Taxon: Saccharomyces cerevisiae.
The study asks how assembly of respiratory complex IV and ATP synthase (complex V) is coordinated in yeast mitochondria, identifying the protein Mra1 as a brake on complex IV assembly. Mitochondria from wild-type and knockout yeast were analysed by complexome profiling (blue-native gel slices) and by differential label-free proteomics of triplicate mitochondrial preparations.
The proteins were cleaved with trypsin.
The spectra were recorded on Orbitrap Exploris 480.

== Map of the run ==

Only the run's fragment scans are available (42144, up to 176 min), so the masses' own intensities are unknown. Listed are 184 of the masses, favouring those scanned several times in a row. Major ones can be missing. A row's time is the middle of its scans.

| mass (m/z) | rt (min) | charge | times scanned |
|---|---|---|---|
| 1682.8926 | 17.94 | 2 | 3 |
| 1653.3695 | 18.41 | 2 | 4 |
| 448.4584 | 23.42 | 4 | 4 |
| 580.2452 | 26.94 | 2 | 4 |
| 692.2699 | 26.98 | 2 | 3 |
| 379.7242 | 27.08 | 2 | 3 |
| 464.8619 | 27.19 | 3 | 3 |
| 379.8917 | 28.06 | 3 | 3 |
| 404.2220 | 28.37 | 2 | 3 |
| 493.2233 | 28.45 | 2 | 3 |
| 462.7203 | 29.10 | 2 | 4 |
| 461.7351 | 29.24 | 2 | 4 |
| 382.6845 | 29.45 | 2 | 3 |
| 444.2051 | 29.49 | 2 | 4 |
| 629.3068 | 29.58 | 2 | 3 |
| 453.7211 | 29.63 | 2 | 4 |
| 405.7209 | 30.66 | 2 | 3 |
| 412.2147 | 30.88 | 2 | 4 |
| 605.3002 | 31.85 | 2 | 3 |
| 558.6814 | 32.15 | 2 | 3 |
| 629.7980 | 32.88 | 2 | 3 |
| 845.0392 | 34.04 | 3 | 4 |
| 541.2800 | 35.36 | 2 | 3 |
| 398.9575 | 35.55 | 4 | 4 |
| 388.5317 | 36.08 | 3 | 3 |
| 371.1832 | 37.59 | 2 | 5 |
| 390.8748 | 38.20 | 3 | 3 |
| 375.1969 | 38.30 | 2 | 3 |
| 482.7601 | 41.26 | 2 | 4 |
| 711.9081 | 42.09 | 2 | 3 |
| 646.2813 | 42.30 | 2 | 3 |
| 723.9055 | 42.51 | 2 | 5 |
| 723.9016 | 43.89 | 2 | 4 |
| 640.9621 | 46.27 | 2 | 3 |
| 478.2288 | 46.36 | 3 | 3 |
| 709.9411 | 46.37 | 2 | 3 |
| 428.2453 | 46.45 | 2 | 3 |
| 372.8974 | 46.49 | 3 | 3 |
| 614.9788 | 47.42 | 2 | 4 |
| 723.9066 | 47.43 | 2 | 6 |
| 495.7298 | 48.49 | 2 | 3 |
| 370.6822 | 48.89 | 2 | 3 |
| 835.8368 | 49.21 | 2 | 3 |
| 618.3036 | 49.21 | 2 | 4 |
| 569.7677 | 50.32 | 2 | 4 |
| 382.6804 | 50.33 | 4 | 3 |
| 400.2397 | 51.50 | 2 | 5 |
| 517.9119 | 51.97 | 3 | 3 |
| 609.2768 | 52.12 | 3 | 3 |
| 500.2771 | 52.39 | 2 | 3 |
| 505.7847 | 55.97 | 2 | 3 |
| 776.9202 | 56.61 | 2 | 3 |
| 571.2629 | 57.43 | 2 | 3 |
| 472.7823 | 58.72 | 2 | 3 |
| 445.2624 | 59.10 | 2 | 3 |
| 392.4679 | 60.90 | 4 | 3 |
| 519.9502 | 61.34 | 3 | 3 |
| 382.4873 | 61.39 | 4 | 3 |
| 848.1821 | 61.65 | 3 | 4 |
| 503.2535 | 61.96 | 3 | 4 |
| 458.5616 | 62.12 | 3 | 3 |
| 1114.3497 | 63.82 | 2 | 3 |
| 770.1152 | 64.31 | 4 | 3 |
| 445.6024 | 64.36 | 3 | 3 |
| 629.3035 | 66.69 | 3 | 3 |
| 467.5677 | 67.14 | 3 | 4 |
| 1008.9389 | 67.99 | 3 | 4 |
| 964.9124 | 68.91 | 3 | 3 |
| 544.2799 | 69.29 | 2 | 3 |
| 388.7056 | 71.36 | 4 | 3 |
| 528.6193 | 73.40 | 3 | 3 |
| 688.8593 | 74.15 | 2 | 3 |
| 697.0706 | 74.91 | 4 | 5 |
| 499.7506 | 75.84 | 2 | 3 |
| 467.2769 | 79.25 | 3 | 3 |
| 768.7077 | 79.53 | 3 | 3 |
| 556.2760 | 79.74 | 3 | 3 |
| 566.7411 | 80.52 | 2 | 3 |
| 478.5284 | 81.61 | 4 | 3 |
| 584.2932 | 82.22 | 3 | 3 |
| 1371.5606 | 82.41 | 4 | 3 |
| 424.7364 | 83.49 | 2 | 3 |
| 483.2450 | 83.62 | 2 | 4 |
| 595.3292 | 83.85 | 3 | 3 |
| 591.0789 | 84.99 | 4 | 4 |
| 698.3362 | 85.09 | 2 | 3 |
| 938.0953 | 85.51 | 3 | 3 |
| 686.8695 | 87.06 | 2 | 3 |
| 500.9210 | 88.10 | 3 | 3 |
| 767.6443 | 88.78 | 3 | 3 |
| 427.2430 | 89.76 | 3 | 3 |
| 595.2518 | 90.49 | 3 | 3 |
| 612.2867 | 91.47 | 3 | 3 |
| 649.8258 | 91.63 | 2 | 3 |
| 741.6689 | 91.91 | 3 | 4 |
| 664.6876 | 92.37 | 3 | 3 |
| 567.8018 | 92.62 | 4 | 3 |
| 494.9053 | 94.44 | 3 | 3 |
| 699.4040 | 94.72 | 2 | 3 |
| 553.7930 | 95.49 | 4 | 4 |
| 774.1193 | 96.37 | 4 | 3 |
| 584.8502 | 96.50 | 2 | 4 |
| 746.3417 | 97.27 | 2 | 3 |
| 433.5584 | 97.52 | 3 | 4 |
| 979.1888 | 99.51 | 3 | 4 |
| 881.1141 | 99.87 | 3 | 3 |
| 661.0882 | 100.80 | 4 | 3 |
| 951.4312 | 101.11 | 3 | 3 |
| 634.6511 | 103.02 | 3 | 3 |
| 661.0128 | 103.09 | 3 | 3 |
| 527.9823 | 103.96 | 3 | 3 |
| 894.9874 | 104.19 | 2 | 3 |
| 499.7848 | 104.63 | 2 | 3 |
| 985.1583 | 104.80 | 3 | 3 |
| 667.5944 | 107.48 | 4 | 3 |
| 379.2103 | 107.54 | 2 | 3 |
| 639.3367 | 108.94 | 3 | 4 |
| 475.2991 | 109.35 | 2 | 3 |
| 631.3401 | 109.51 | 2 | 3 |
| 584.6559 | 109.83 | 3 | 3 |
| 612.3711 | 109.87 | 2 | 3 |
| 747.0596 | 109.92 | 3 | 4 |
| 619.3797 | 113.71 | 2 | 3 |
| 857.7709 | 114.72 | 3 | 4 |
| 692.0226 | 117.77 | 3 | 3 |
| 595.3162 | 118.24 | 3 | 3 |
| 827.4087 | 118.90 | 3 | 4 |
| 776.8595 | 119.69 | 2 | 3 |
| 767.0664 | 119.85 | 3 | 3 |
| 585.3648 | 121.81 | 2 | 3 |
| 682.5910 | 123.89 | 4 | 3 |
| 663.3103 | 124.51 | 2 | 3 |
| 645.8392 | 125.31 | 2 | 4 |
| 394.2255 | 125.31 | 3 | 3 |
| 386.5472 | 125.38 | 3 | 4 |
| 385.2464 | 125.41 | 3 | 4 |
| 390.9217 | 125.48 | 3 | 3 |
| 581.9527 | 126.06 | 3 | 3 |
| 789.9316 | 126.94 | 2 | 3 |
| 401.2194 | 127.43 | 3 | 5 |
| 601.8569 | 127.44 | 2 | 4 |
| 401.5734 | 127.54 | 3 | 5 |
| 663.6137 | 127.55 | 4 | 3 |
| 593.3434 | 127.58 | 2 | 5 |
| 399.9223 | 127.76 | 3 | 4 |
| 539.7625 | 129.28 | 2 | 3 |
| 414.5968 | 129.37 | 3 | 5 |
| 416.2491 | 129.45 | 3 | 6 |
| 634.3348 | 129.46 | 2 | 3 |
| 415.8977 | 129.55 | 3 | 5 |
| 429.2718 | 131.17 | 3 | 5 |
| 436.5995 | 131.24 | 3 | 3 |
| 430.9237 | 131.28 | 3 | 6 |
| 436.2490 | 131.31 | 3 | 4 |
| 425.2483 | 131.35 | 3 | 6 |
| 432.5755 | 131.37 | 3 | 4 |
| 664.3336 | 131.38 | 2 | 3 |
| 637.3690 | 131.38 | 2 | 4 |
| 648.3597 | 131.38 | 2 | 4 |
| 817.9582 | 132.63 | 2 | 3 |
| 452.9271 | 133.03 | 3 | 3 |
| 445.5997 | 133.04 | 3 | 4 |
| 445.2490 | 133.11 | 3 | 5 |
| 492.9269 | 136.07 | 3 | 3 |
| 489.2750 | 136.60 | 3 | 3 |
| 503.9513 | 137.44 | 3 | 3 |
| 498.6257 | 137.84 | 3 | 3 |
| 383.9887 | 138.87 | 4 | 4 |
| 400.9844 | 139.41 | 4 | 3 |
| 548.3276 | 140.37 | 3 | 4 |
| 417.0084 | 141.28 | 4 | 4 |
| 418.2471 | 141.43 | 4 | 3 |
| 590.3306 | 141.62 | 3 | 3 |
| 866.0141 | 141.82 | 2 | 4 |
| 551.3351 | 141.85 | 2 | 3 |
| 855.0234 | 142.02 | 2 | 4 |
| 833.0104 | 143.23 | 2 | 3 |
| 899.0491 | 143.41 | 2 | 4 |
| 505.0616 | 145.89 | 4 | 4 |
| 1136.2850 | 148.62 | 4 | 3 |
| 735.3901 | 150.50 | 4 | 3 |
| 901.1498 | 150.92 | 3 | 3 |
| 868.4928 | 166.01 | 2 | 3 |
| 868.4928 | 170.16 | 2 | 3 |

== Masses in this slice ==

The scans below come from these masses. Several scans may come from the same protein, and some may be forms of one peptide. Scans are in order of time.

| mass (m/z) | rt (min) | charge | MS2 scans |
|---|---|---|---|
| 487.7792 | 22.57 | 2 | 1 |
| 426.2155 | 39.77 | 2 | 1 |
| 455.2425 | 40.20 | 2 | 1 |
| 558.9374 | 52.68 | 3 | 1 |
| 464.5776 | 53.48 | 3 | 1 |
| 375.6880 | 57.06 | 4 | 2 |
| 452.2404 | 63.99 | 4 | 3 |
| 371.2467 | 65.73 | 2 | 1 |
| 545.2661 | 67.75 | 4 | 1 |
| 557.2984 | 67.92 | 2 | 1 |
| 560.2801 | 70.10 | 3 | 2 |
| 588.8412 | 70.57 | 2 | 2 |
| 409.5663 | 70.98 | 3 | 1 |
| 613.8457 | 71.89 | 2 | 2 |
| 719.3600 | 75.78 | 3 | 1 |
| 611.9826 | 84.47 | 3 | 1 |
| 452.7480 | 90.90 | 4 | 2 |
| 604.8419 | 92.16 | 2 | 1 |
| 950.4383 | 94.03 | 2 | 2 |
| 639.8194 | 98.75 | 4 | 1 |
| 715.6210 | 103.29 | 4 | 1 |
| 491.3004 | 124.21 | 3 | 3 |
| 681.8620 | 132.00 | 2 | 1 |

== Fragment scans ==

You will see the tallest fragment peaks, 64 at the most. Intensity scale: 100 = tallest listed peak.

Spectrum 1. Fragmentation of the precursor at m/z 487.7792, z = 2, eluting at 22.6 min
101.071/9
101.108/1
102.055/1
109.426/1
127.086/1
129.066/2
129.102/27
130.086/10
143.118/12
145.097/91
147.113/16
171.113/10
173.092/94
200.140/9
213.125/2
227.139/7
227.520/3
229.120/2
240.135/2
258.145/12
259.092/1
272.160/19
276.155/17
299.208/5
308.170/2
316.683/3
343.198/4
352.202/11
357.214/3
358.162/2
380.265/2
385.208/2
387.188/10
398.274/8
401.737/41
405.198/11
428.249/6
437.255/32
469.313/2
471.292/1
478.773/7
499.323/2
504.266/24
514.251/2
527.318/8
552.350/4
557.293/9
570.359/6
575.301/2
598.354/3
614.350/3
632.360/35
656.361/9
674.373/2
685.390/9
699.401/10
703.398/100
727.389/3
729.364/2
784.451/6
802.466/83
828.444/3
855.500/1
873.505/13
Candidate: TAVAKVEEK
Reliability: secure, 99%
Alternatives: none
Source protein: Rotenone-insensitive NADH-ubiquinone oxidoreductase, mitochondrial (NDI1, P32340)
Fragment annotation:
| m/z | ion |
|---|---|
| 703.398 | y(6) |
| 173.092 | b(2) |
| 145.097 | a(2) |
| 802.466 | y(7) |
| 401.737 | y(7)^2 |
| 632.360 | y(5) |
| 437.255 | y(8)^2 |
| 129.102 | y(1)-H2O |
| 504.266 | y(4) |
| 272.160 | b(3) |
| 276.155 | y(2) |
| 147.113 | y(1) |
| 873.505 | y(8) |
| 258.145 | y(2)-H2O |
| 143.118 | int(AV-CO) |
| 405.198 | y(3) |
| 352.202 | y(6)^2 |
| 171.113 | int(AV) |
| 699.401 | b(7) |
| 387.188 | y(3)-H2O |
| 130.086 | y(1)-NH3 |
| 685.390 | y(6)-H2O |
| 200.140 | int(AK) |
| 398.274 | int(VAKV) |
| 478.773 | p-H2O^2 |
| 784.451 | y(7)-H2O |
| 570.359 | b(6) |
| 428.249 | y(8)-H2O^2 |
| 299.208 | int(VAK) |
| 552.350 | b(6)-H2O |
| 343.198 | b(4) |
| 614.350 | y(5)-H2O |
| 316.683 | y(5)^2 |
| 828.444 | b(8) |
| 357.214 | int(KVE) |
| 358.162 | int(VEE) |
| 308.170 | y(5)-NH3^2 |
| 229.120 | int(VE) |
| 102.055 | immonium E |
| 259.092 | int(EE) |
| 855.500 | y(8)-H2O |
| 471.292 | b(5) |
| 101.108 | immonium K |

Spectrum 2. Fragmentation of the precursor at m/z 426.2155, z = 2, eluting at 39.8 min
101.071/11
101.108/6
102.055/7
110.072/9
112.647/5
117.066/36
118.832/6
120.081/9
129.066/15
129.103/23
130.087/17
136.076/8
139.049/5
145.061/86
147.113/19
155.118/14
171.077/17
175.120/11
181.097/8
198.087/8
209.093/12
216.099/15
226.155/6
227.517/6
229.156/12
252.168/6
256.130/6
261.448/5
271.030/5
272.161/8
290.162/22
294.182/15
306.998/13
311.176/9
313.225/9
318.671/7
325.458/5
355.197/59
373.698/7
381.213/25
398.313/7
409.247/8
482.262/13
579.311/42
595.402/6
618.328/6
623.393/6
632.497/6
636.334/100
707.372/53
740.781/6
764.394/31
Candidate: SGAGPTSFK
Reliability: secure, 99%
Alternatives: none
Source protein: Rotenone-insensitive NADH-ubiquinone oxidoreductase, mitochondrial (NDI1, P32340)
Fragment annotation:
| m/z | ion |
|---|---|
| 636.334 | y(6) |
| 145.061 | b(2) |
| 707.372 | y(7) |
| 579.311 | y(5) |
| 117.066 | a(2) |
| 764.394 | y(8) |
| 381.213 | y(3) |
| 129.103 | y(1)-H2O |
| 290.162 | y(5)^2 |
| 147.113 | y(1) |
| 130.087 | y(1)-NH3 |
| 216.099 | b(3) |
| 294.182 | y(2) |
| 129.066 | int(GA) |
| 482.262 | y(4) |
| 101.071 | int(GA-CO) |
| 120.081 | immonium F |
| 198.087 | b(3)-H2O |
| 318.671 | y(6)^2 |
| 373.698 | y(8)-H2O^2 |
| 618.328 | y(6)-H2O |
| 256.130 | int(GPT) |
| 101.108 | immonium K |

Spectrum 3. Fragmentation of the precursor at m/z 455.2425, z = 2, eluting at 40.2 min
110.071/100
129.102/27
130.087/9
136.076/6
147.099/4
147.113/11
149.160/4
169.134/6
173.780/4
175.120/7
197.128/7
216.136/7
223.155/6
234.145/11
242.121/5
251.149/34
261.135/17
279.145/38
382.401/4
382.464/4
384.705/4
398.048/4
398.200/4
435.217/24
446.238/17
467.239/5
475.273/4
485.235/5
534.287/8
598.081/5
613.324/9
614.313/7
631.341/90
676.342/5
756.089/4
Candidate: (fo)-LHPVSNSK
Reliability: probable, 85%
Alternatives: none
Source protein: Mitochondrial import inner membrane translocase subunit TIM21 (TIM21, P53220)
Fragment annotation:
| m/z | ion |
|---|---|
| 110.071 | immonium H |
| 631.341 | y(6) |
| 279.145 | b(2) |
| 251.149 | a(2) |
| 129.102 | y(1)-H2O |
| 435.217 | y(4) |
| 261.135 | b(2)-H2O |
| 446.238 | p-H2O^2 |
| 147.113 | y(1) |
| 234.145 | y(2) |
| 613.324 | y(6)-H2O |
| 130.087 | y(1)-NH3 |
| 534.287 | y(5) |
| 216.136 | y(2)-H2O |
| 614.313 | y(6)-NH3 |
| 197.128 | int(PV) |
| 169.134 | int(PV-CO) |
| 485.235 | int(PVSNS) |
| 676.342 | b(6) |
| 398.200 | int(PVSN) |
| 475.273 | b(4) |
| 384.705 | y(7)^2 |

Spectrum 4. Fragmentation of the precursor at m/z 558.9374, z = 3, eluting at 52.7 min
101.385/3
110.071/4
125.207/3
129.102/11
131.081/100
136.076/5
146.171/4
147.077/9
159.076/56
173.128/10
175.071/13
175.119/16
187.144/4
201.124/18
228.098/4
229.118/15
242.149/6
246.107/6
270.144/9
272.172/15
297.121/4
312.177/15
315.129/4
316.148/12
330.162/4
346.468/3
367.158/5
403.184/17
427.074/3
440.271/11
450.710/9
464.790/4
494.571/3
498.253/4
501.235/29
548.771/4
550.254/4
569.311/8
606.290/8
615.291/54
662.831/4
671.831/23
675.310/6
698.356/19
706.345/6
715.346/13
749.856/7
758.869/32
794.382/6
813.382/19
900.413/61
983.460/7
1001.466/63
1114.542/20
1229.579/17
Candidate: SASSLDLTSDEEKHR
Reliability: secure, 99%
Alternatives: none
Source protein: Phosphatidylserine decarboxylase proenzyme 1, mitochondrial (PSD1, P39006)
Fragment annotation:
| m/z | ion |
|---|---|
| 131.081 | a(2) |
| 1001.466 | y(8) |
| 900.413 | y(7) |
| 159.076 | b(2) |
| 615.291 | y(10)^2 |
| 758.869 | y(13)^2 |
| 501.235 | y(8)^2 |
| 671.831 | y(11)^2 |
| 1114.542 | y(9) |
| 813.382 | y(6) |
| 698.356 | y(5) |
| 201.124 | int(SL) |
| 1229.579 | y(10) |
| 403.184 | int(SSLD) |
| 175.119 | y(1) |
| 229.118 | int(LD) |
| 312.177 | y(2) |
| 715.346 | y(12)^2 |
| 175.071 | int(SS) |
| 316.148 | int(SLD) |
| 440.271 | y(3) |
| 173.128 | int(SL-CO) |
| 450.710 | y(7)^2 |
| 147.077 | int(SS-CO) |
| 606.290 | y(10)-H2O^2 |
| 569.311 | y(4) |
| 749.856 | y(13)-H2O^2 |
| 706.345 | y(12)-H2O^2 |
| 246.107 | b(3) |
| 794.382 | y(14)^2 |
| 662.831 | y(11)-H2O^2 |
| 548.771 | y(9)-H2O^2 |
| 228.098 | b(3)-H2O |
| 315.129 | b(4)-H2O |
| 330.162 | int(DLT) |
| 110.071 | immonium H |

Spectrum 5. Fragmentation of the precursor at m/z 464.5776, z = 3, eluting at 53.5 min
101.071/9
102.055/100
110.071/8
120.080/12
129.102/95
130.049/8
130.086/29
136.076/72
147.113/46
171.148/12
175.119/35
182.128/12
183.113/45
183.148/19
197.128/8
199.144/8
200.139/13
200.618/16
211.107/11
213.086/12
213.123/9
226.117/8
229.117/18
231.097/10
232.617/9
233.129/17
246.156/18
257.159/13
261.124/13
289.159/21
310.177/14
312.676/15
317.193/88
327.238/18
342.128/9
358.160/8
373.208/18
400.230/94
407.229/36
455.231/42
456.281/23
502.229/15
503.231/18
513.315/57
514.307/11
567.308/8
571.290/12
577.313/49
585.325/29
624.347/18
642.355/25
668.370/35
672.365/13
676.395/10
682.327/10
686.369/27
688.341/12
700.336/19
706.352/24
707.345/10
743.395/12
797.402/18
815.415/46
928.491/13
Candidate: KVVEETELM(ox)AAR
Reliability: secure, 99%
Alternatives: none
Source protein: Small ribosomal subunit protein mS23 (RSM25, P40496)
Fragment annotation:
| m/z | ion |
|---|---|
| 102.055 | immonium E |
| 400.230 | y(4)-CH4SO |
| 317.193 | y(3) |
| 513.315 | y(5)-CH4SO |
| 577.313 | y(5) |
| 815.415 | b(7) |
| 668.370 | b(6)-H2O |
| 175.119 | y(1) |
| 585.325 | b(5) |
| 686.369 | b(6) |
| 642.355 | y(6)-CH4SO |
| 706.352 | y(6) |
| 456.281 | b(4) |
| 289.159 | y(5)^2 |
| 246.156 | y(2) |
| 327.238 | b(3) |
| 797.402 | b(7)-H2O |
| 200.618 | y(4)-CH4SO^2 |
| 928.491 | b(8) |
| 257.159 | y(5)-CH4SO^2 |
| 688.341 | y(6)-H2O |
| 232.617 | y(4)^2 |
| 567.308 | b(5)-H2O |
| 358.160 | int(VEE) |

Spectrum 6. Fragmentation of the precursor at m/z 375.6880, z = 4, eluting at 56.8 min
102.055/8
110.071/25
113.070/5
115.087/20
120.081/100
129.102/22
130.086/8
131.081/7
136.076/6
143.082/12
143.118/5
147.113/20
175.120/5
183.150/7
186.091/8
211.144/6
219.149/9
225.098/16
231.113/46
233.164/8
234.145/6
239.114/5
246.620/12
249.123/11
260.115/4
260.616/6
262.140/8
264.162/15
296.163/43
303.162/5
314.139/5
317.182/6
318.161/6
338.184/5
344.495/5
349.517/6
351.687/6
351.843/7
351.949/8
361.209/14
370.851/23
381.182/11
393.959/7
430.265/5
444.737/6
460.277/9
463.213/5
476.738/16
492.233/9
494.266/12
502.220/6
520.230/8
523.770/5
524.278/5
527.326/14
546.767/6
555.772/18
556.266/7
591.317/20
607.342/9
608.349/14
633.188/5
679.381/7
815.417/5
Candidate: EFLGTHSHPLM(ox)SK
Reliability: secure, 99%
Alternatives: none
Source protein: Phosphatidylserine decarboxylase proenzyme 1, mitochondrial (PSD1, P39006)
Fragment annotation:
| m/z | ion |
|---|---|
| 120.081 | immonium F |
| 296.163 | y(5)^2 |
| 110.071 | immonium H |
| 370.851 | y(10)^3 |
| 129.102 | y(1)-H2O |
| 591.317 | y(5) |
| 147.113 | y(1) |
| 555.772 | y(10)^2 |
| 476.738 | y(8)^2 |
| 225.098 | int(HS) |
| 264.162 | y(5)-CH4SO^2 |
| 494.266 | y(4) |
| 381.182 | y(3) |
| 249.123 | a(2) |
| 130.086 | y(1)-NH3 |
| 102.055 | a(1) |
| 351.843 | y(9)^3 |
| 183.150 | int(PL-CO) |
| 211.144 | int(PL) |
| 234.145 | y(2) |
| 444.737 | y(8)-CH4SO^2 |
| 317.182 | y(3)-CH4SO |
| 546.767 | y(10)-H2O^2 |
| 318.161 | y(8)^3 |
| 815.417 | y(7) |
| 523.770 | y(10)-CH4SO^2 |
| 239.114 | int(TH) |
| 430.265 | y(4)-CH4SO |

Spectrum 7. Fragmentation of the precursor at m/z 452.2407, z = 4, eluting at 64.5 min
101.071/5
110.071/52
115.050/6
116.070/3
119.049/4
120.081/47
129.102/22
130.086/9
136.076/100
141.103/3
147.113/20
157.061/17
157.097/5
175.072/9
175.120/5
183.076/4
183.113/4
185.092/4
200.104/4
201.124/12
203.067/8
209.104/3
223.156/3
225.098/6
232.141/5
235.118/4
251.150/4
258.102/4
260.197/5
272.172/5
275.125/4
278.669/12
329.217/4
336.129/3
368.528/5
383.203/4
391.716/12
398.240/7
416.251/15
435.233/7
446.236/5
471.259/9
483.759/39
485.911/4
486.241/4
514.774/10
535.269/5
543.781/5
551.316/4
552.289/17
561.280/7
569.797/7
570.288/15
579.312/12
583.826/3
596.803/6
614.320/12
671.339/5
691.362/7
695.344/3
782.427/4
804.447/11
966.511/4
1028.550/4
Candidate: KLSSYAQSHLENTSIK
Reliability: secure, 99%
Alternatives: none
Source protein: Rotenone-insensitive NADH-ubiquinone oxidoreductase, mitochondrial (NDI1, P32340)
Fragment annotation:
| m/z | ion |
|---|---|
| 136.076 | immonium Y |
| 110.071 | immonium H |
| 129.102 | y(1)-H2O |
| 147.113 | y(1) |
| 157.061 | int(SS-H2O) |
| 416.251 | b(4) |
| 570.288 | y(10)-NH3^2 |
| 201.124 | int(LS) |
| 614.320 | y(11)^2 |
| 579.312 | b(5) |
| 804.447 | y(7) |
| 514.774 | y(9)^2 |
| 175.072 | int(SS) |
| 130.086 | y(1)-NH3 |
| 471.259 | y(8)^2 |
| 691.362 | y(6) |
| 569.797 | y(10)-H2O^2 |
| 398.240 | b(4)-H2O |
| 225.098 | int(SH) |
| 260.197 | y(2) |
| 101.071 | immonium Q |
| 251.150 | int(HL) |
| 551.316 | a(5) |
| 200.104 | int(AQ) |
| 1028.550 | y(9) |
| 329.217 | b(3) |
| 183.113 | int(LS-H2O) |
| 223.156 | int(HL-CO) |

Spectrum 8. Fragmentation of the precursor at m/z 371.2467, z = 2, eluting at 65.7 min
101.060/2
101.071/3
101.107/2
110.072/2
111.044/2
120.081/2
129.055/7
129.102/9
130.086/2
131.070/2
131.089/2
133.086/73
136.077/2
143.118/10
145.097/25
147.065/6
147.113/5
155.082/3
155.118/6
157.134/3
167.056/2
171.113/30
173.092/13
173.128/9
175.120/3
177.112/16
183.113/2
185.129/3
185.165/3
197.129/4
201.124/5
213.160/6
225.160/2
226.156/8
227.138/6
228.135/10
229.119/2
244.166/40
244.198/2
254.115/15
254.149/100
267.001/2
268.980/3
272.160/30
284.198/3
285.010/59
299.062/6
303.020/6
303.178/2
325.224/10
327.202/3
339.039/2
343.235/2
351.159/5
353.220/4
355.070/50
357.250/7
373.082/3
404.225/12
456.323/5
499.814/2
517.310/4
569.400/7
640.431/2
Candidate: TAIVIPK
Reliability: secure, 99%
Alternatives: none
Source protein: Probable alpha-1,6-mannosyltransferase MNN11 (MNN11, P46985)
Fragment annotation:
| m/z | ion |
|---|---|
| 244.166 | y(2) |
| 145.097 | a(2) |
| 173.092 | b(2) |
| 129.102 | y(1)-H2O |
| 226.156 | y(2)-H2O |
| 357.250 | y(3) |
| 569.400 | y(5) |
| 227.138 | y(2)-NH3 |
| 147.113 | y(1) |
| 456.323 | y(4) |
| 155.082 | b(2)-H2O |
| 101.107 | immonium K |
| 130.086 | y(1)-NH3 |

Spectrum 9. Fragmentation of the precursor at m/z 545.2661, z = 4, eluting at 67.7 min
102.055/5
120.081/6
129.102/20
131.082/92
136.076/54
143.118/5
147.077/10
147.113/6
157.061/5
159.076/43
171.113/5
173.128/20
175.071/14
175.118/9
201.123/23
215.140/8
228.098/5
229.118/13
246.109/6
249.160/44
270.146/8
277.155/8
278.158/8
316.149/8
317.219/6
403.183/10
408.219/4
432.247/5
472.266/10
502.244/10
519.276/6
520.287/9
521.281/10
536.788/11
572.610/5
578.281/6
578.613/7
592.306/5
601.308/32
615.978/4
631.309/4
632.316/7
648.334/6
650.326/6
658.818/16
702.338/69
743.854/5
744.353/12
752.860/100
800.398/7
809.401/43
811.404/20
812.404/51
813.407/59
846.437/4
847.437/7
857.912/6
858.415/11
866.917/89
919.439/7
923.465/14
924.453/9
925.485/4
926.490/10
Compared with scan 4, this peptide measures about 503.24 Da heavier. Shared peaks include that scan's b(2), b(3) and y(1). Moved by the same mass, divided by the ion's charge: that scan's y(7)^2 to 702.338 (y(11)^2 here), y(8)^2 to 752.860 (y(12)^2 here), y(10)^2 to 866.917 (y(14)^2 here), y(11)^2 to 923.465 (y(15)^2 here).
Candidate: SASSLDLTSDEEKHREFAR
Reliability: secure, 99%
Alternatives: none
Source protein: Phosphatidylserine decarboxylase proenzyme 1, mitochondrial (PSD1, P39006)
Fragment annotation:
| m/z | ion |
|---|---|
| 752.860 | y(12)^2 |
| 131.082 | a(2) |
| 866.917 | y(14)^2 |
| 702.338 | y(11)^2 |
| 159.076 | b(2) |
| 809.401 | y(13)^2 |
| 601.308 | y(9)^2 |
| 201.123 | int(SL) |
| 173.128 | int(SL-CO) |
| 658.818 | y(10)^2 |
| 923.465 | y(15)^2 |
| 175.071 | int(SS) |
| 229.118 | int(LD) |
| 744.353 | y(12)-NH3^2 |
| 858.415 | y(14)-NH3^2 |
| 536.788 | y(8)^2 |
| 403.183 | int(SSLD) |
| 926.490 | y(7)-NH3 |
| 147.077 | int(SS-CO) |
| 472.266 | y(7)^2 |
| 502.244 | y(12)^3 |
| 175.118 | y(1) |
| 316.149 | int(SLD) |
| 215.140 | int(LT) |
| 578.613 | y(14)^3+i |
| 800.398 | y(13)-H2O^2 |
| 120.081 | immonium F |
| 857.912 | y(14)-H2O^2 |
| 578.281 | y(14)^3 |
| 246.109 | b(3) |
| 743.854 | y(12)-H2O^2 |
| 102.055 | immonium E |
| 157.061 | int(SS-H2O) |
| 228.098 | b(3)-H2O |
| 592.306 | y(9)-H2O^2 |
| 615.978 | y(15)^3 |
| 408.219 | y(6)^2 |

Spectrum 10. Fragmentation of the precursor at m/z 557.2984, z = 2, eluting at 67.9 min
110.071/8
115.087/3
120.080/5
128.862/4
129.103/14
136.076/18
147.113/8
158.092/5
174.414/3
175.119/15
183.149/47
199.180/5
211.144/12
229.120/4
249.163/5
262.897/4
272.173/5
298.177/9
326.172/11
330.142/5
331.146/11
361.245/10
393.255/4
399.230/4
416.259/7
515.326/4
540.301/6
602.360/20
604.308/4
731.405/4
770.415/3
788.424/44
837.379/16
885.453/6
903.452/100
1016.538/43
Candidate: PLDGESVIQR
Reliability: secure, 99%
Alternatives: none
Source protein: Small ribosomal subunit protein mS23 (RSM25, P40496)
Fragment annotation:
| m/z | ion |
|---|---|
| 903.452 | y(8) |
| 183.149 | a(2) |
| 788.424 | y(7) |
| 1016.538 | y(9) |
| 602.360 | y(5) |
| 175.119 | y(1) |
| 211.144 | b(2) |
| 326.172 | b(3) |
| 298.177 | a(3) |
| 416.259 | y(3) |
| 158.092 | y(1)-NH3 |
| 515.326 | y(4) |
| 731.405 | y(6) |
| 229.120 | int(LD) |
| 399.230 | y(3)-NH3 |
| 770.415 | y(7)-H2O |

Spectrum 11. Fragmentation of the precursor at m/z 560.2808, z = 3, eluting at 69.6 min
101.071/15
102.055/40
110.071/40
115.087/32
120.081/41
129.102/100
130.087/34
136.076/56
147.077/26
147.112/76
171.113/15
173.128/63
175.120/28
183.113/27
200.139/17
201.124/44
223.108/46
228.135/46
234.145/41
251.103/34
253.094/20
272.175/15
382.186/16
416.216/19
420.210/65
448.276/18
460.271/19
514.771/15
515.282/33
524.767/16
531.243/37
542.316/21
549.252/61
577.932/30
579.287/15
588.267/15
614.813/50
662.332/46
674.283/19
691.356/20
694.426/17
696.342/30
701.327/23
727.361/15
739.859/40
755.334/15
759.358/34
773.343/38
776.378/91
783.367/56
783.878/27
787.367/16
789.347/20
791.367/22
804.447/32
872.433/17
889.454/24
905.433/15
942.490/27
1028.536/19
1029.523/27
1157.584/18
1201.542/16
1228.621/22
Against scan 7, the neutral mass is about 127.11 Da lighter. Shared peaks include scan 7's y(1), y(6), y(7), y(9) and y(9)^2.
Candidate: LSSYAQ(deam)SHLENTSIK
Reliability: secure, 98%
Alternatives: none
Source protein: Rotenone-insensitive NADH-ubiquinone oxidoreductase, mitochondrial (NDI1, P32340)
Fragment annotation:
| m/z | ion |
|---|---|
| 129.102 | y(1)-H2O |
| 147.112 | y(1) |
| 173.128 | a(2) |
| 136.076 | immonium Y |
| 783.367 | y(14)^2 |
| 614.813 | y(11)^2 |
| 201.124 | b(2) |
| 739.859 | y(13)^2 |
| 110.071 | immonium H |
| 102.055 | immonium E |
| 130.087 | y(1)-NH3 |
| 804.447 | y(7) |
| 696.342 | y(12)^2 |
| 183.113 | b(2)-H2O |
| 701.327 | b(13)-H2O^2 |
| 1228.621 | y(11) |
| 691.356 | y(6) |
| 416.216 | int(NTSI) |
| 1028.536 | y(9) |
| 448.276 | y(4) |
| 1157.584 | y(10) |
| 514.771 | y(9)^2 |
| 579.287 | y(10)^2 |

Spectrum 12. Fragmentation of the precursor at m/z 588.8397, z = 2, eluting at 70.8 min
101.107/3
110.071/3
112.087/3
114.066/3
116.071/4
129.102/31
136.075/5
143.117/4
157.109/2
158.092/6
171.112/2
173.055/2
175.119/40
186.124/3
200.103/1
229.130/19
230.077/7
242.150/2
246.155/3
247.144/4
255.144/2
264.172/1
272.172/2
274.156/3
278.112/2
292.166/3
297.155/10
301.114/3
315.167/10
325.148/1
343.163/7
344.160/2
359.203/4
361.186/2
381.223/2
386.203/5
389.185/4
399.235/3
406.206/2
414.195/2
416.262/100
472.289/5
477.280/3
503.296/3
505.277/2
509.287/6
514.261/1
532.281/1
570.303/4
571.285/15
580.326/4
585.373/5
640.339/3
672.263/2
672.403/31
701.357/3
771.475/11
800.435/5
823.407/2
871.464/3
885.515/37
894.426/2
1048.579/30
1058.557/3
Candidate: KYNVSIISPR
Reliability: secure, 99%
Alternatives: none
Source protein: Rotenone-insensitive NADH-ubiquinone oxidoreductase, mitochondrial (NDI1, P32340)
Fragment annotation:
| m/z | ion |
|---|---|
| 175.119 | y(1) |
| 885.515 | y(8) |
| 672.403 | y(6) |
| 1048.579 | y(9) |
| 771.475 | y(7) |
| 158.092 | y(1)-NH3 |
| 585.373 | y(5) |
| 472.289 | y(4) |
| 136.075 | immonium Y |
| 389.185 | b(3)-NH3 |
| 580.326 | p-NH3^2 |
| 359.203 | y(3) |
| 477.280 | a(4) |
| 274.156 | b(2)-H2O |
| 101.107 | a(1) |
| 112.087 | immonium R-NH3 |
| 292.166 | b(2) |
| 255.144 | y(2)-NH3 |
| 272.172 | y(2) |
| 157.109 | y(1)-H2O |
| 406.206 | b(3) |
| 505.277 | b(4) |
| 264.172 | a(2) |

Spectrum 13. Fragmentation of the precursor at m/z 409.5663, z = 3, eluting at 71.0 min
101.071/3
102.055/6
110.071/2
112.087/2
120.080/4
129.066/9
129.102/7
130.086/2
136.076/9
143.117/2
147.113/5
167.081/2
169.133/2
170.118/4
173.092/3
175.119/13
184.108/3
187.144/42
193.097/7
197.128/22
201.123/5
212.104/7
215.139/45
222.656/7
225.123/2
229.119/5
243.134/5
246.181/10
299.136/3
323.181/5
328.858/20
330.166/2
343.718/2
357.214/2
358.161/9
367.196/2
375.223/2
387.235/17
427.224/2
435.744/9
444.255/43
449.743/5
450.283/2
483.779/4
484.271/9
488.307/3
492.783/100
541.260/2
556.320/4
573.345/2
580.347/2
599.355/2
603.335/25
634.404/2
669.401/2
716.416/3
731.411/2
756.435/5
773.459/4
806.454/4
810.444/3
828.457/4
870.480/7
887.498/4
Candidate: EIPNSLEIRR
Reliability: secure, 99%
Alternatives: none
Source protein: Rotenone-insensitive NADH-ubiquinone oxidoreductase, mitochondrial (NDI1, P32340)
Fragment annotation:
| m/z | ion |
|---|---|
| 492.783 | y(8)^2 |
| 215.139 | a(2) |
| 444.255 | y(7)^2 |
| 328.858 | y(8)^3 |
| 387.235 | y(6)^2 |
| 175.119 | y(1) |
| 484.271 | y(8)-NH3^2 |
| 435.744 | y(7)-NH3^2 |
| 222.656 | y(3)^2 |
| 212.104 | int(PN) |
| 870.480 | y(7)-NH3 |
| 102.055 | a(1) |
| 243.134 | b(2) |
| 756.435 | y(6)-NH3 |
| 201.123 | int(SL) |
| 773.459 | y(6) |
| 887.498 | y(7) |
| 556.320 | y(4)-NH3 |
| 483.779 | y(8)-H2O^2 |
| 299.136 | int(PNS) |
| 184.108 | int(PN-CO) |
| 112.087 | immonium R-NH3 |
| 669.401 | y(5)-NH3 |
| 343.718 | y(5)^2 |
| 573.345 | y(4) |
| 541.260 | b(5) |
| 330.166 | int(SLE) |
| 225.123 | b(2)-H2O |

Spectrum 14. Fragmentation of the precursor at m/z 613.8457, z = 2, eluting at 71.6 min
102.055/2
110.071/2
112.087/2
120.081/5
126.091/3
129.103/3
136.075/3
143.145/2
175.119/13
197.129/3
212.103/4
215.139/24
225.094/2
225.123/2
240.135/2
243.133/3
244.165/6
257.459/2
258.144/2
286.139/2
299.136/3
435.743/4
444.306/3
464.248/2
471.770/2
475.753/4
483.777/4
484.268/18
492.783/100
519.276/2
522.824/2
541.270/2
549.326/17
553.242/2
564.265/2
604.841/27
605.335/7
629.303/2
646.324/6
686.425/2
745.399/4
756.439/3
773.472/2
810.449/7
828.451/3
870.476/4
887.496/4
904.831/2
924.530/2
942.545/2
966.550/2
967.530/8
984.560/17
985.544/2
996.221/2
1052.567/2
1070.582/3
The same neutral mass as scan 13, in a different charge state. Recurring here: that scan's b(2), b(5), y(1), y(6), y(7) and y(8)^2.
Candidate: EIPNSLEIRR
Reliability: secure, 99%
Alternatives: none
Source protein: Rotenone-insensitive NADH-ubiquinone oxidoreductase, mitochondrial (NDI1, P32340)
Fragment annotation:
| m/z | ion |
|---|---|
| 492.783 | y(8)^2 |
| 604.841 | p-H2O^2 |
| 215.139 | a(2) |
| 484.268 | y(8)-NH3^2 |
| 549.326 | y(9)^2 |
| 984.560 | y(8) |
| 175.119 | y(1) |
| 967.530 | y(8)-NH3 |
| 605.335 | p-NH3^2 |
| 212.103 | int(PN) |
| 435.743 | y(7)-NH3^2 |
| 887.496 | y(7) |
| 483.777 | y(8)-H2O^2 |
| 870.476 | y(7)-NH3 |
| 243.133 | b(2) |
| 299.136 | int(PNS) |
| 756.439 | y(6)-NH3 |
| 444.306 | y(3) |
| 966.550 | y(8)-H2O |
| 225.123 | b(2)-H2O |
| 686.425 | y(5) |
| 773.472 | y(6) |
| 1052.567 | b(9) |
| 112.087 | immonium R-NH3 |
| 102.055 | a(1) |
| 541.270 | b(5) |

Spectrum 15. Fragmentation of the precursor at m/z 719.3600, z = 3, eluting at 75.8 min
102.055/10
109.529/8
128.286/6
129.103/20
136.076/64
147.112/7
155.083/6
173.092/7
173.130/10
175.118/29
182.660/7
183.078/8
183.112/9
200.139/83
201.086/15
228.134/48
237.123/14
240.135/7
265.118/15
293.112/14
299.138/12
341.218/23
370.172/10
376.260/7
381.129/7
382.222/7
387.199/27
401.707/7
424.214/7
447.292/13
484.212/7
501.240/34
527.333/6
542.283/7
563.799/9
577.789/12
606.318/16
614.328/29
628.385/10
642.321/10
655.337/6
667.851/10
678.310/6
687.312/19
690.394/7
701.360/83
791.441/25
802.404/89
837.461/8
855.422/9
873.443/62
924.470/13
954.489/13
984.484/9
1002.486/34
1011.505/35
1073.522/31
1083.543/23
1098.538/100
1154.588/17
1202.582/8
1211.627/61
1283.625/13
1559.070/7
Candidate: KKGNVTYYEAEATSINPDR
Reliability: secure, 99%
Alternatives: none
Source protein: Rotenone-insensitive NADH-ubiquinone oxidoreductase, mitochondrial (NDI1, P32340)
Fragment annotation:
| m/z | ion |
|---|---|
| 802.404 | y(7) |
| 200.139 | int(IN-CO) |
| 701.360 | y(6) |
| 136.076 | immonium Y |
| 873.443 | y(8) |
| 228.134 | int(IN) |
| 1002.486 | y(9) |
| 501.240 | y(4) |
| 1073.522 | y(10) |
| 614.328 | y(5) |
| 175.118 | y(1) |
| 387.199 | y(3) |
| 791.441 | b(7) |
| 1083.543 | b(9) |
| 129.103 | b(2)^2 |
| 1154.588 | b(10) |
| 265.118 | int(TY) |
| 201.086 | int(EA) |
| 237.123 | int(TY-CO) |
| 293.112 | int(YE) |
| 1283.625 | b(11) |
| 954.489 | b(8) |
| 577.789 | b(10)^2 |
| 102.055 | immonium E |
| 370.172 | y(3)-NH3 |
| 642.321 | b(11)^2 |
| 628.385 | b(6) |
| 855.422 | y(8)-H2O |
| 984.484 | y(9)-H2O |
| 1202.582 | y(11) |
| 183.078 | int(EA-H2O) |
| 173.092 | int(AT) |
| 484.212 | y(4)-NH3 |
| 542.283 | b(9)^2 |
| 401.707 | y(7)^2 |
| 155.083 | int(AT-H2O) |
| 527.333 | b(5) |

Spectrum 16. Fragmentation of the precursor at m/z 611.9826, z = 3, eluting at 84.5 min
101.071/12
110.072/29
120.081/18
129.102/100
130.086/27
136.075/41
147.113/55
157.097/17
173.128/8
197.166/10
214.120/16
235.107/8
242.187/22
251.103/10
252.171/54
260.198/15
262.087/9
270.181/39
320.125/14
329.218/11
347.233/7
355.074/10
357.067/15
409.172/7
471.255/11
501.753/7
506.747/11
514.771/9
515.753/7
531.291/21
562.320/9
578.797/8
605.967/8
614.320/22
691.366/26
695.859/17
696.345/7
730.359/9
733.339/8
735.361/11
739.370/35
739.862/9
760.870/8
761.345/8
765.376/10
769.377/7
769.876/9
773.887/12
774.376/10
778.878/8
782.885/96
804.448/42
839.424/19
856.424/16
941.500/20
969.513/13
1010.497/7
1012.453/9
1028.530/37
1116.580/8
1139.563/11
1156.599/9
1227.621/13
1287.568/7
Candidate: (fo)-KLSSYAQSHLENTSIK
Reliability: uncertain, 45%
Alternatives: K(fo)LSSYAQSHLENTSIK (uncertain, 45%)
These differ only in where the modification sits.
Source protein: Rotenone-insensitive NADH-ubiquinone oxidoreductase, mitochondrial (NDI1, P32340)
Fragment annotation, assuming the first:
| m/z | ion |
|---|---|
| 129.102 | a(1) |
| 782.885 | y(14)^2 |
| 147.113 | y(1) |
| 252.171 | b(2)-H2O |
| 804.448 | y(7) |
| 136.075 | immonium Y |
| 270.181 | b(2) |
| 1028.530 | y(9) |
| 739.370 | y(13)^2 |
| 110.072 | immonium H |
| 130.086 | y(1)-NH3 |
| 691.366 | y(6) |
| 242.187 | a(2) |
| 614.320 | y(11)^2 |
| 941.500 | y(8) |
| 839.424 | y(15)^2 |
| 695.859 | y(12)^2 |
| 157.097 | b(1) |
| 260.198 | y(2) |
| 1227.621 | y(11) |
| 773.887 | y(14)-H2O^2 |
| 101.071 | immonium Q |
| 329.218 | a(3) |
| 1139.563 | y(10)-NH3 |
| 471.255 | y(8)^2 |
| 506.747 | b(9)-H2O^2 |
| 735.361 | b(13)-H2O^2 |
| 251.103 | int(SY) |
| 774.376 | y(14)-NH3^2 |
| 1156.599 | y(10) |
| 514.771 | y(9)^2 |
| 730.359 | y(13)-H2O^2 |
| 562.320 | y(5) |
| 778.878 | b(14)-H2O^2 |
| 235.107 | int(YA) |
| 578.797 | y(10)^2 |
| 409.172 | int(SSYA) |
| 515.753 | b(9)^2 |
| 347.233 | y(3) |

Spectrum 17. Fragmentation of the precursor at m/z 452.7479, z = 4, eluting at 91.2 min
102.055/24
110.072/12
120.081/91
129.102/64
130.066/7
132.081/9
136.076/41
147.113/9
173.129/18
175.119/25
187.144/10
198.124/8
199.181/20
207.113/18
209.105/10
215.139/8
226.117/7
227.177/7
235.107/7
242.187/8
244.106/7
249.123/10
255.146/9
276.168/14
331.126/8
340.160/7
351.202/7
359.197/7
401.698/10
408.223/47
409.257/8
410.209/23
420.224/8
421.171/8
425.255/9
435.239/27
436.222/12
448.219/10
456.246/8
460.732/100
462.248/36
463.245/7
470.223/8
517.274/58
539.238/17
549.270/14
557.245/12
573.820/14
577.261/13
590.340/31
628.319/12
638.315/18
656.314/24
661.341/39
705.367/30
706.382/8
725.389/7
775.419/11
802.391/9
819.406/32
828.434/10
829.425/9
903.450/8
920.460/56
Candidate: LKAYGELITNDKWTR
Reliability: secure, 99%
Alternatives: none
Source protein: Mitochondrial import inner membrane translocase subunit TIM21 (TIM21, P53220)
Fragment annotation:
| m/z | ion |
|---|---|
| 460.732 | y(7)^2 |
| 517.274 | y(8)^2 |
| 920.460 | y(7) |
| 136.076 | immonium Y |
| 462.248 | y(3) |
| 819.406 | y(6) |
| 590.340 | y(4) |
| 705.367 | y(5) |
| 175.119 | y(1) |
| 102.055 | immonium E |
| 410.209 | y(6)^2 |
| 276.168 | y(2) |
| 573.820 | y(9)^2 |
| 401.698 | y(6)-NH3^2 |
| 802.391 | y(6)-NH3 |
| 331.126 | int(TND) |
| 420.224 | int(KAYG) |
| 242.187 | b(2) |
| 421.171 | int(AYGE) |

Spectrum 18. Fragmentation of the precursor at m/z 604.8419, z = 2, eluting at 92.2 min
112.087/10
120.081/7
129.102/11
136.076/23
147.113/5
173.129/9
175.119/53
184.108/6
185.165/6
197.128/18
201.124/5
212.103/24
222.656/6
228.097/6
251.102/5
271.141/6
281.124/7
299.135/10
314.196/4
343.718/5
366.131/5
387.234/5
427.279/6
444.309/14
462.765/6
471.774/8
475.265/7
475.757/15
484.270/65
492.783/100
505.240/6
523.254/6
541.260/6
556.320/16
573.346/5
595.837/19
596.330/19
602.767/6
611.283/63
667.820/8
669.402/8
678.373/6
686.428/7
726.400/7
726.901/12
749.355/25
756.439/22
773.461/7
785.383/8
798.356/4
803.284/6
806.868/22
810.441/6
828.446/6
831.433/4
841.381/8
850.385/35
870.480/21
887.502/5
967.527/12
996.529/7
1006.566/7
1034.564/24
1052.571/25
Compared with scan 14, this peptide measures about 18.01 Da lighter. The peaks in common include scan 14's y(1), y(3), y(5), y(6), y(7) and y(8)^2. Shifted by that mass: that scan's b(5) to 523.254, b(9) to 1034.564.
Candidate: (pyro)-EIPNSLEIRR
Reliability: favoured, 75%
Alternatives: none
Source protein: Rotenone-insensitive NADH-ubiquinone oxidoreductase, mitochondrial (NDI1, P32340), if the peptide is right
Fragment annotation:
| m/z | ion |
|---|---|
| 492.783 | y(8)^2 |
| 484.270 | y(8)-NH3^2 |
| 175.119 | y(1) |
| 212.103 | int(PN) |
| 1034.564 | b(9) |
| 756.439 | y(6)-NH3 |
| 870.480 | y(7)-NH3 |
| 595.837 | p-H2O^2 |
| 596.330 | p-NH3^2 |
| 197.128 | a(2) |
| 556.320 | y(4)-NH3 |
| 444.309 | y(3) |
| 967.527 | y(8)-NH3 |
| 112.087 | immonium R-NH3 |
| 299.135 | int(PNS) |
| 173.129 | int(SL-CO) |
| 669.402 | y(5)-NH3 |
| 686.428 | y(5) |
| 773.461 | y(6) |
| 1006.566 | a(9) |
| 281.124 | int(PNS-H2O) |
| 427.279 | y(3)-NH3 |
| 523.254 | b(5) |
| 184.108 | int(PN-CO) |
| 541.260 | int(PNSLE) |
| 505.240 | b(5)-H2O |
| 573.346 | y(4) |
| 887.502 | y(7) |
| 343.718 | y(5)^2 |
| 387.234 | y(6)^2 |
| 201.124 | int(SL) |
| 314.196 | y(2)-NH3 |

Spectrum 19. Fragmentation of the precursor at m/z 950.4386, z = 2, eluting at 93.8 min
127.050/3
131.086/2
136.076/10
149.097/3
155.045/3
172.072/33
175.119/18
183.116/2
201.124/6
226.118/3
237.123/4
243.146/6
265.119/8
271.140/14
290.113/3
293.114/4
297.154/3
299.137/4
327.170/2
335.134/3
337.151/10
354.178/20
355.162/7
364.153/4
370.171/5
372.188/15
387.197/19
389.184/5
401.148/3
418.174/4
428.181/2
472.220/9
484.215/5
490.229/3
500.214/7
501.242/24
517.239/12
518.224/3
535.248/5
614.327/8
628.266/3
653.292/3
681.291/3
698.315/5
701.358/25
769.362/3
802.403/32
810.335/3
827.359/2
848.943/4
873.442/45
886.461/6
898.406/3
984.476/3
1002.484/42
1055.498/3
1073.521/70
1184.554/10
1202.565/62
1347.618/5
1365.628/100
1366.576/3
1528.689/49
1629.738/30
Compared with scan 15, this peptide measures about 256.20 Da lighter. The peaks in common include scan 15's y(4), y(5), y(6), y(7), y(8), y(9), y(10) and y(11). Moved by the same mass: scan 15's b(5) to 271.140 (b(3) here), b(6) to 372.188 (b(4) here), b(7) to 535.248 (b(5) here), b(9) to 827.359 (b(7) here).
Candidate: GNVTYYEAEATSINPDR
Reliability: secure, 99%
Alternatives: none
Source protein: Rotenone-insensitive NADH-ubiquinone oxidoreductase, mitochondrial (NDI1, P32340)
Fragment annotation:
| m/z | ion |
|---|---|
| 1365.628 | y(12) |
| 1073.521 | y(10) |
| 1202.565 | y(11) |
| 1528.689 | y(13) |
| 873.442 | y(8) |
| 1002.484 | y(9) |
| 172.072 | b(2) |
| 802.403 | y(7) |
| 1629.738 | y(14) |
| 701.358 | y(6) |
| 501.242 | y(4) |
| 354.178 | b(4)-H2O |
| 387.197 | y(3) |
| 175.119 | y(1) |
| 372.188 | b(4) |
| 271.140 | b(3) |
| 517.239 | b(5)-H2O |
| 136.076 | immonium Y |
| 1184.554 | y(11)-H2O |
| 614.327 | y(5) |
| 265.119 | int(TY) |
| 355.162 | b(4)-NH3 |
| 243.146 | a(3) |
| 201.124 | int(VT) |
| 1347.618 | y(12)-H2O |
| 370.171 | y(3)-NH3 |
| 535.248 | b(5) |
| 484.215 | y(4)-NH3 |
| 698.315 | b(6) |
| 364.153 | int(YEA) |
| 237.123 | int(TY-CO) |
| 293.114 | int(YE) |
| 810.335 | b(7)-NH3 |
| 155.045 | b(2)-NH3 |
| 984.476 | y(9)-H2O |
| 518.224 | b(5)-NH3 |
| 681.291 | b(6)-NH3 |
| 428.181 | int(TYY) |
| 827.359 | b(7) |

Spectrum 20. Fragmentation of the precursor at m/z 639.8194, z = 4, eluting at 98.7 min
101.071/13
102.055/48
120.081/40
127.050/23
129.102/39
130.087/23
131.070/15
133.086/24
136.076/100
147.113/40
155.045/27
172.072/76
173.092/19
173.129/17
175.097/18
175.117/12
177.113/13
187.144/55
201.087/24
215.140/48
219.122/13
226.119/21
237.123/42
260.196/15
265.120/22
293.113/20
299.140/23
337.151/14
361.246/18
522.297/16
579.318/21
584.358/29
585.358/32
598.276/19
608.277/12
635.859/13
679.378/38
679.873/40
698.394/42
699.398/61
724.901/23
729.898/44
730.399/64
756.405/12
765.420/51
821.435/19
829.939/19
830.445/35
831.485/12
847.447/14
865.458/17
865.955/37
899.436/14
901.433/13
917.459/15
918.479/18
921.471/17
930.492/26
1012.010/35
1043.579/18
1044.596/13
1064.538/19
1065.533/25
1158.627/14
Candidate: GNVTYYEAEATSINPDRNTVTIK
Reliability: secure, 99%
Alternatives: none
Source protein: Rotenone-insensitive NADH-ubiquinone oxidoreductase, mitochondrial (NDI1, P32340)
Fragment annotation:
| m/z | ion |
|---|---|
| 136.076 | immonium Y |
| 172.072 | b(2) |
| 730.399 | y(13)^2+i |
| 765.420 | y(14)^2 |
| 102.055 | immonium E |
| 729.898 | y(13)^2 |
| 147.113 | y(1) |
| 129.102 | y(1)-H2O |
| 679.378 | y(12)^2 |
| 830.445 | y(15)^2+i |
| 155.045 | b(2)-NH3 |
| 130.087 | y(1)-NH3 |
| 579.318 | y(10)^2 |
| 829.939 | y(15)^2 |
| 821.435 | y(15)-NH3^2 |
| 361.246 | y(3) |
| 1043.579 | y(9) |
| 865.458 | y(16)^2 |
| 921.471 | y(17)-NH3^2 |
| 522.297 | y(9)^2 |
| 260.196 | y(2) |
| 635.859 | y(11)^2 |
| 756.405 | y(14)-H2O^2 |

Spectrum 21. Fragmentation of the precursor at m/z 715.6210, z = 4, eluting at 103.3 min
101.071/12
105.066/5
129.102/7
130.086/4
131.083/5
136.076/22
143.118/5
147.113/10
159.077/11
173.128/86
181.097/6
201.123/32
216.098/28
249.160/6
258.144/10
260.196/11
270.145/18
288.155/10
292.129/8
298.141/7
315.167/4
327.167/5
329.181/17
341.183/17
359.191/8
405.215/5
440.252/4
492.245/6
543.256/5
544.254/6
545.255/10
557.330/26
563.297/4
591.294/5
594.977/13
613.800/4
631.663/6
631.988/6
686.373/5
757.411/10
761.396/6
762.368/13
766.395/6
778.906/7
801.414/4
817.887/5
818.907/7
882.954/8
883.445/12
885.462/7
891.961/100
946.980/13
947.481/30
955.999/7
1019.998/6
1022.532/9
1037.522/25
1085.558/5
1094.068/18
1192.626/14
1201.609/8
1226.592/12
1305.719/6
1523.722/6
Candidate: SLSAVSQLYQPENHLGLHQAEPAEIK
Reliability: secure, 99%
Alternatives: none
Source protein: Rotenone-insensitive NADH-ubiquinone oxidoreductase, mitochondrial (NDI1, P32340)
Fragment annotation:
| m/z | ion |
|---|---|
| 891.961 | y(16)^2 |
| 173.128 | a(2) |
| 201.123 | b(2) |
| 947.481 | y(17)-NH3^2 |
| 216.098 | int(SQ) |
| 557.330 | y(5) |
| 1037.522 | y(18)^2 |
| 136.076 | immonium Y |
| 270.145 | b(3)-H2O |
| 1094.068 | y(19)^2 |
| 341.183 | b(4)-H2O |
| 329.181 | int(SQL) |
| 1192.626 | y(11) |
| 946.980 | y(17)-H2O^2 |
| 594.977 | y(16)^3 |
| 101.071 | immonium Q |
| 883.445 | y(16)-NH3^2 |
| 260.196 | y(2) |
| 159.077 | int(SA) |
| 757.411 | y(7) |
| 288.155 | b(3) |
| 147.113 | y(1) |
| 258.144 | int(SAV) |
| 1022.532 | y(9) |
| 292.129 | int(YQ) |
| 882.954 | y(16)-H2O^2 |
| 359.191 | b(4) |
| 1201.609 | y(21)^2 |
| 298.141 | int(AEP) |
| 885.462 | y(8) |
| 778.906 | y(14)^2 |
| 955.999 | y(17)^2 |
| 129.102 | y(1)-H2O |
| 492.245 | int(SQLY) |
| 1305.719 | y(12) |
| 405.215 | int(QLY) |
| 131.083 | int(SA-CO) |
| 686.373 | y(6) |
| 1085.558 | y(19)-NH3^2 |
| 315.167 | int(VSQ) |
| 130.086 | y(1)-NH3 |
| 801.414 | y(21)^3 |
| 440.252 | b(5)-H2O |

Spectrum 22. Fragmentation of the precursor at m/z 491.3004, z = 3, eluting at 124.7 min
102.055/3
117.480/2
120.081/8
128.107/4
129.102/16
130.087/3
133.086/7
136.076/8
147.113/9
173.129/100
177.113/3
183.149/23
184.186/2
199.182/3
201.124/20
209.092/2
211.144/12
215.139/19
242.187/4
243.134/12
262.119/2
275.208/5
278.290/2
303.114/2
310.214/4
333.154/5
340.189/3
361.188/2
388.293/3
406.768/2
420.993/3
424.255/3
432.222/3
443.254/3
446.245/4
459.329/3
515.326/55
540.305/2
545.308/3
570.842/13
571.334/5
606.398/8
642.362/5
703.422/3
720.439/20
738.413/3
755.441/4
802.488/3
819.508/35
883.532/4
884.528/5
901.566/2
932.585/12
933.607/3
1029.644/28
Candidate: SIIEPIVNFALKK
Reliability: secure, 99%
Alternatives: none
Source protein: Rotenone-insensitive NADH-ubiquinone oxidoreductase, mitochondrial (NDI1, P32340)
Fragment annotation:
| m/z | ion |
|---|---|
| 173.129 | a(2) |
| 515.326 | y(9)^2 |
| 819.508 | y(7) |
| 1029.644 | y(9) |
| 183.149 | int(PI-CO) |
| 201.124 | b(2) |
| 720.439 | y(6) |
| 215.139 | int(IE-CO) |
| 129.102 | y(1)-H2O |
| 570.842 | y(10)-H2O^2 |
| 211.144 | int(PI) |
| 243.134 | int(IE) |
| 932.585 | y(8) |
| 147.113 | y(1) |
| 120.081 | immonium F |
| 606.398 | y(5) |
| 642.362 | int(PIVNFA) |
| 571.334 | y(10)-NH3^2 |
| 333.154 | int(NFA) |
| 275.208 | y(2) |
| 242.187 | int(LK) |
| 310.214 | int(PIV) |
| 424.255 | int(PIVN) |
| 130.087 | y(1)-NH3 |
| 388.293 | y(3) |
| 102.055 | immonium E |
| 459.329 | y(4) |
| 432.222 | int(VNFA) |
| 443.254 | b(4) |
| 340.189 | int(IEP) |
| 802.488 | y(7)-NH3 |
| 703.422 | y(6)-NH3 |
| 540.305 | b(5) |
| 361.188 | int(VNF) |
| 262.119 | int(NF) |

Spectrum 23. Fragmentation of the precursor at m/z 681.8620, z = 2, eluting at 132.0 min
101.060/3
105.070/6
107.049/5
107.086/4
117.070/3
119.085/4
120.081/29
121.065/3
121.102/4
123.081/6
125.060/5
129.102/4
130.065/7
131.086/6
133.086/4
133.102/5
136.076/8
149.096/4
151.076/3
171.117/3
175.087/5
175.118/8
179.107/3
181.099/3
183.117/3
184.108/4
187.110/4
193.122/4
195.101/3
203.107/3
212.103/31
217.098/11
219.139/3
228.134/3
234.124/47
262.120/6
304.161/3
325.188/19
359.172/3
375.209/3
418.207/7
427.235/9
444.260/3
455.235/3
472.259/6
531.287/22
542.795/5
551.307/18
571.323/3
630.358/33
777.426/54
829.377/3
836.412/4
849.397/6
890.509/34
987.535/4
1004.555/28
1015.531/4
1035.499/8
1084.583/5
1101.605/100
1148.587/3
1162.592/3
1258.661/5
Candidate: NFPNLFVLNER
Reliability: secure, 99%
Alternatives: none
Source protein: Phosphatidylserine decarboxylase proenzyme 1, mitochondrial (PSD1, P39006)
Fragment annotation:
| m/z | ion |
|---|---|
| 1101.605 | y(9) |
| 777.426 | y(6) |
| 234.124 | a(2) |
| 890.509 | y(7) |
| 630.358 | y(5) |
| 212.103 | int(PN) |
| 120.081 | immonium F |
| 1004.555 | y(8) |
| 531.287 | y(4) |
| 325.188 | int(PNL) |
| 551.307 | y(9)^2 |
| 175.118 | y(1) |
| 418.207 | y(3) |
| 262.120 | b(2) |
| 472.259 | int(FPNL) |
| 1084.583 | y(9)-NH3 |
| 542.795 | y(9)-NH3^2 |
| 987.535 | y(8)-NH3 |
| 184.108 | int(PN-CO) |
| 359.172 | b(3) |
| 304.161 | y(2) |
| 228.134 | int(NL) |
| 571.323 | int(PNLFV) |

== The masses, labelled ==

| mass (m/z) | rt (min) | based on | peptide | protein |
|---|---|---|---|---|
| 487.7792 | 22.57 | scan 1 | TAVAKVEEK | NDI1 |
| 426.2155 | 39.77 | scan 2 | SGAGPTSFK | NDI1 |
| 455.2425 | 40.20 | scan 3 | (fo)-LHPVSNSK | TIM21 |
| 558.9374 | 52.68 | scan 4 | SASSLDLTSDEEKHR | PSD1 |
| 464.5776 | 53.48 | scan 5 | KVVEETELM(ox)AAR | RSM25 |
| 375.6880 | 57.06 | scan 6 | EFLGTHSHPLM(ox)SK | PSD1 |
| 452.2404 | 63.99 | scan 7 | KLSSYAQSHLENTSIK | NDI1 |
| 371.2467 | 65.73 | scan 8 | TAIVIPK | MNN11 |
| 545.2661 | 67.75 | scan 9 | SASSLDLTSDEEKHREFAR | PSD1 |
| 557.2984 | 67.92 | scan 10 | PLDGESVIQR | RSM25 |
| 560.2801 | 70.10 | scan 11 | LSSYAQ(deam)SHLENTSIK | NDI1 |
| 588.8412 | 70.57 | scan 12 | KYNVSIISPR | NDI1 |
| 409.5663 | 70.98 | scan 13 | EIPNSLEIRR | NDI1 |
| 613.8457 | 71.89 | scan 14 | EIPNSLEIRR | NDI1 |
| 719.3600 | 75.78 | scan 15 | KKGNVTYYEAEATSINPDR | NDI1 |
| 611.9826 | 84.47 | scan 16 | (fo)-KLSSYAQSHLENTSIK (site uncertain) | NDI1 |
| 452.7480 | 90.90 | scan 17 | LKAYGELITNDKWTR | TIM21 |
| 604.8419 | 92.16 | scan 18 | (pyro)-EIPNSLEIRR (uncertain) | NDI1, if the peptide is right |
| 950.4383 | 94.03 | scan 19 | GNVTYYEAEATSINPDR | NDI1 |
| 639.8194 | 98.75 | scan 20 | GNVTYYEAEATSINPDRNTVTIK | NDI1 |
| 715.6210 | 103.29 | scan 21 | SLSAVSQLYQPENHLGLHQAEPAEIK | NDI1 |
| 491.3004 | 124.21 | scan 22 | SIIEPIVNFALKK | NDI1 |
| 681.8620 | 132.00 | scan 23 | NFPNLFVLNER | PSD1 |

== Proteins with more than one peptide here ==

- Scans 1, 2, 7, 11, 12, 13, 14, 15, 16, 19, 20, 21 and 22: 11 peptides of Rotenone-insensitive NADH-ubiquinone oxidoreductase, mitochondrial (NDI1, P32340). These scans cover residues 33-41, 76-85, 106-168, 197-206, 284-299 and 304-312 of its 513 residues. Scan 18 may belong here too.
- Scans 3 and 17: 2 peptides of Mitochondrial import inner membrane translocase subunit TIM21 (TIM21, P53220). These scans cover residues 138-152 and 220-227 of its 239 residues.
- Scans 4, 6, 9 and 23: 4 peptides of Phosphatidylserine decarboxylase proenzyme 1, mitochondrial (PSD1, P39006). These scans cover residues 238-269 and 375-385 of its 500 residues.
- Scans 5 and 10: 2 peptides of Small ribosomal subunit protein mS23 (RSM25, P40496). These scans cover residues 143-152 and 223-234 of its 264 residues.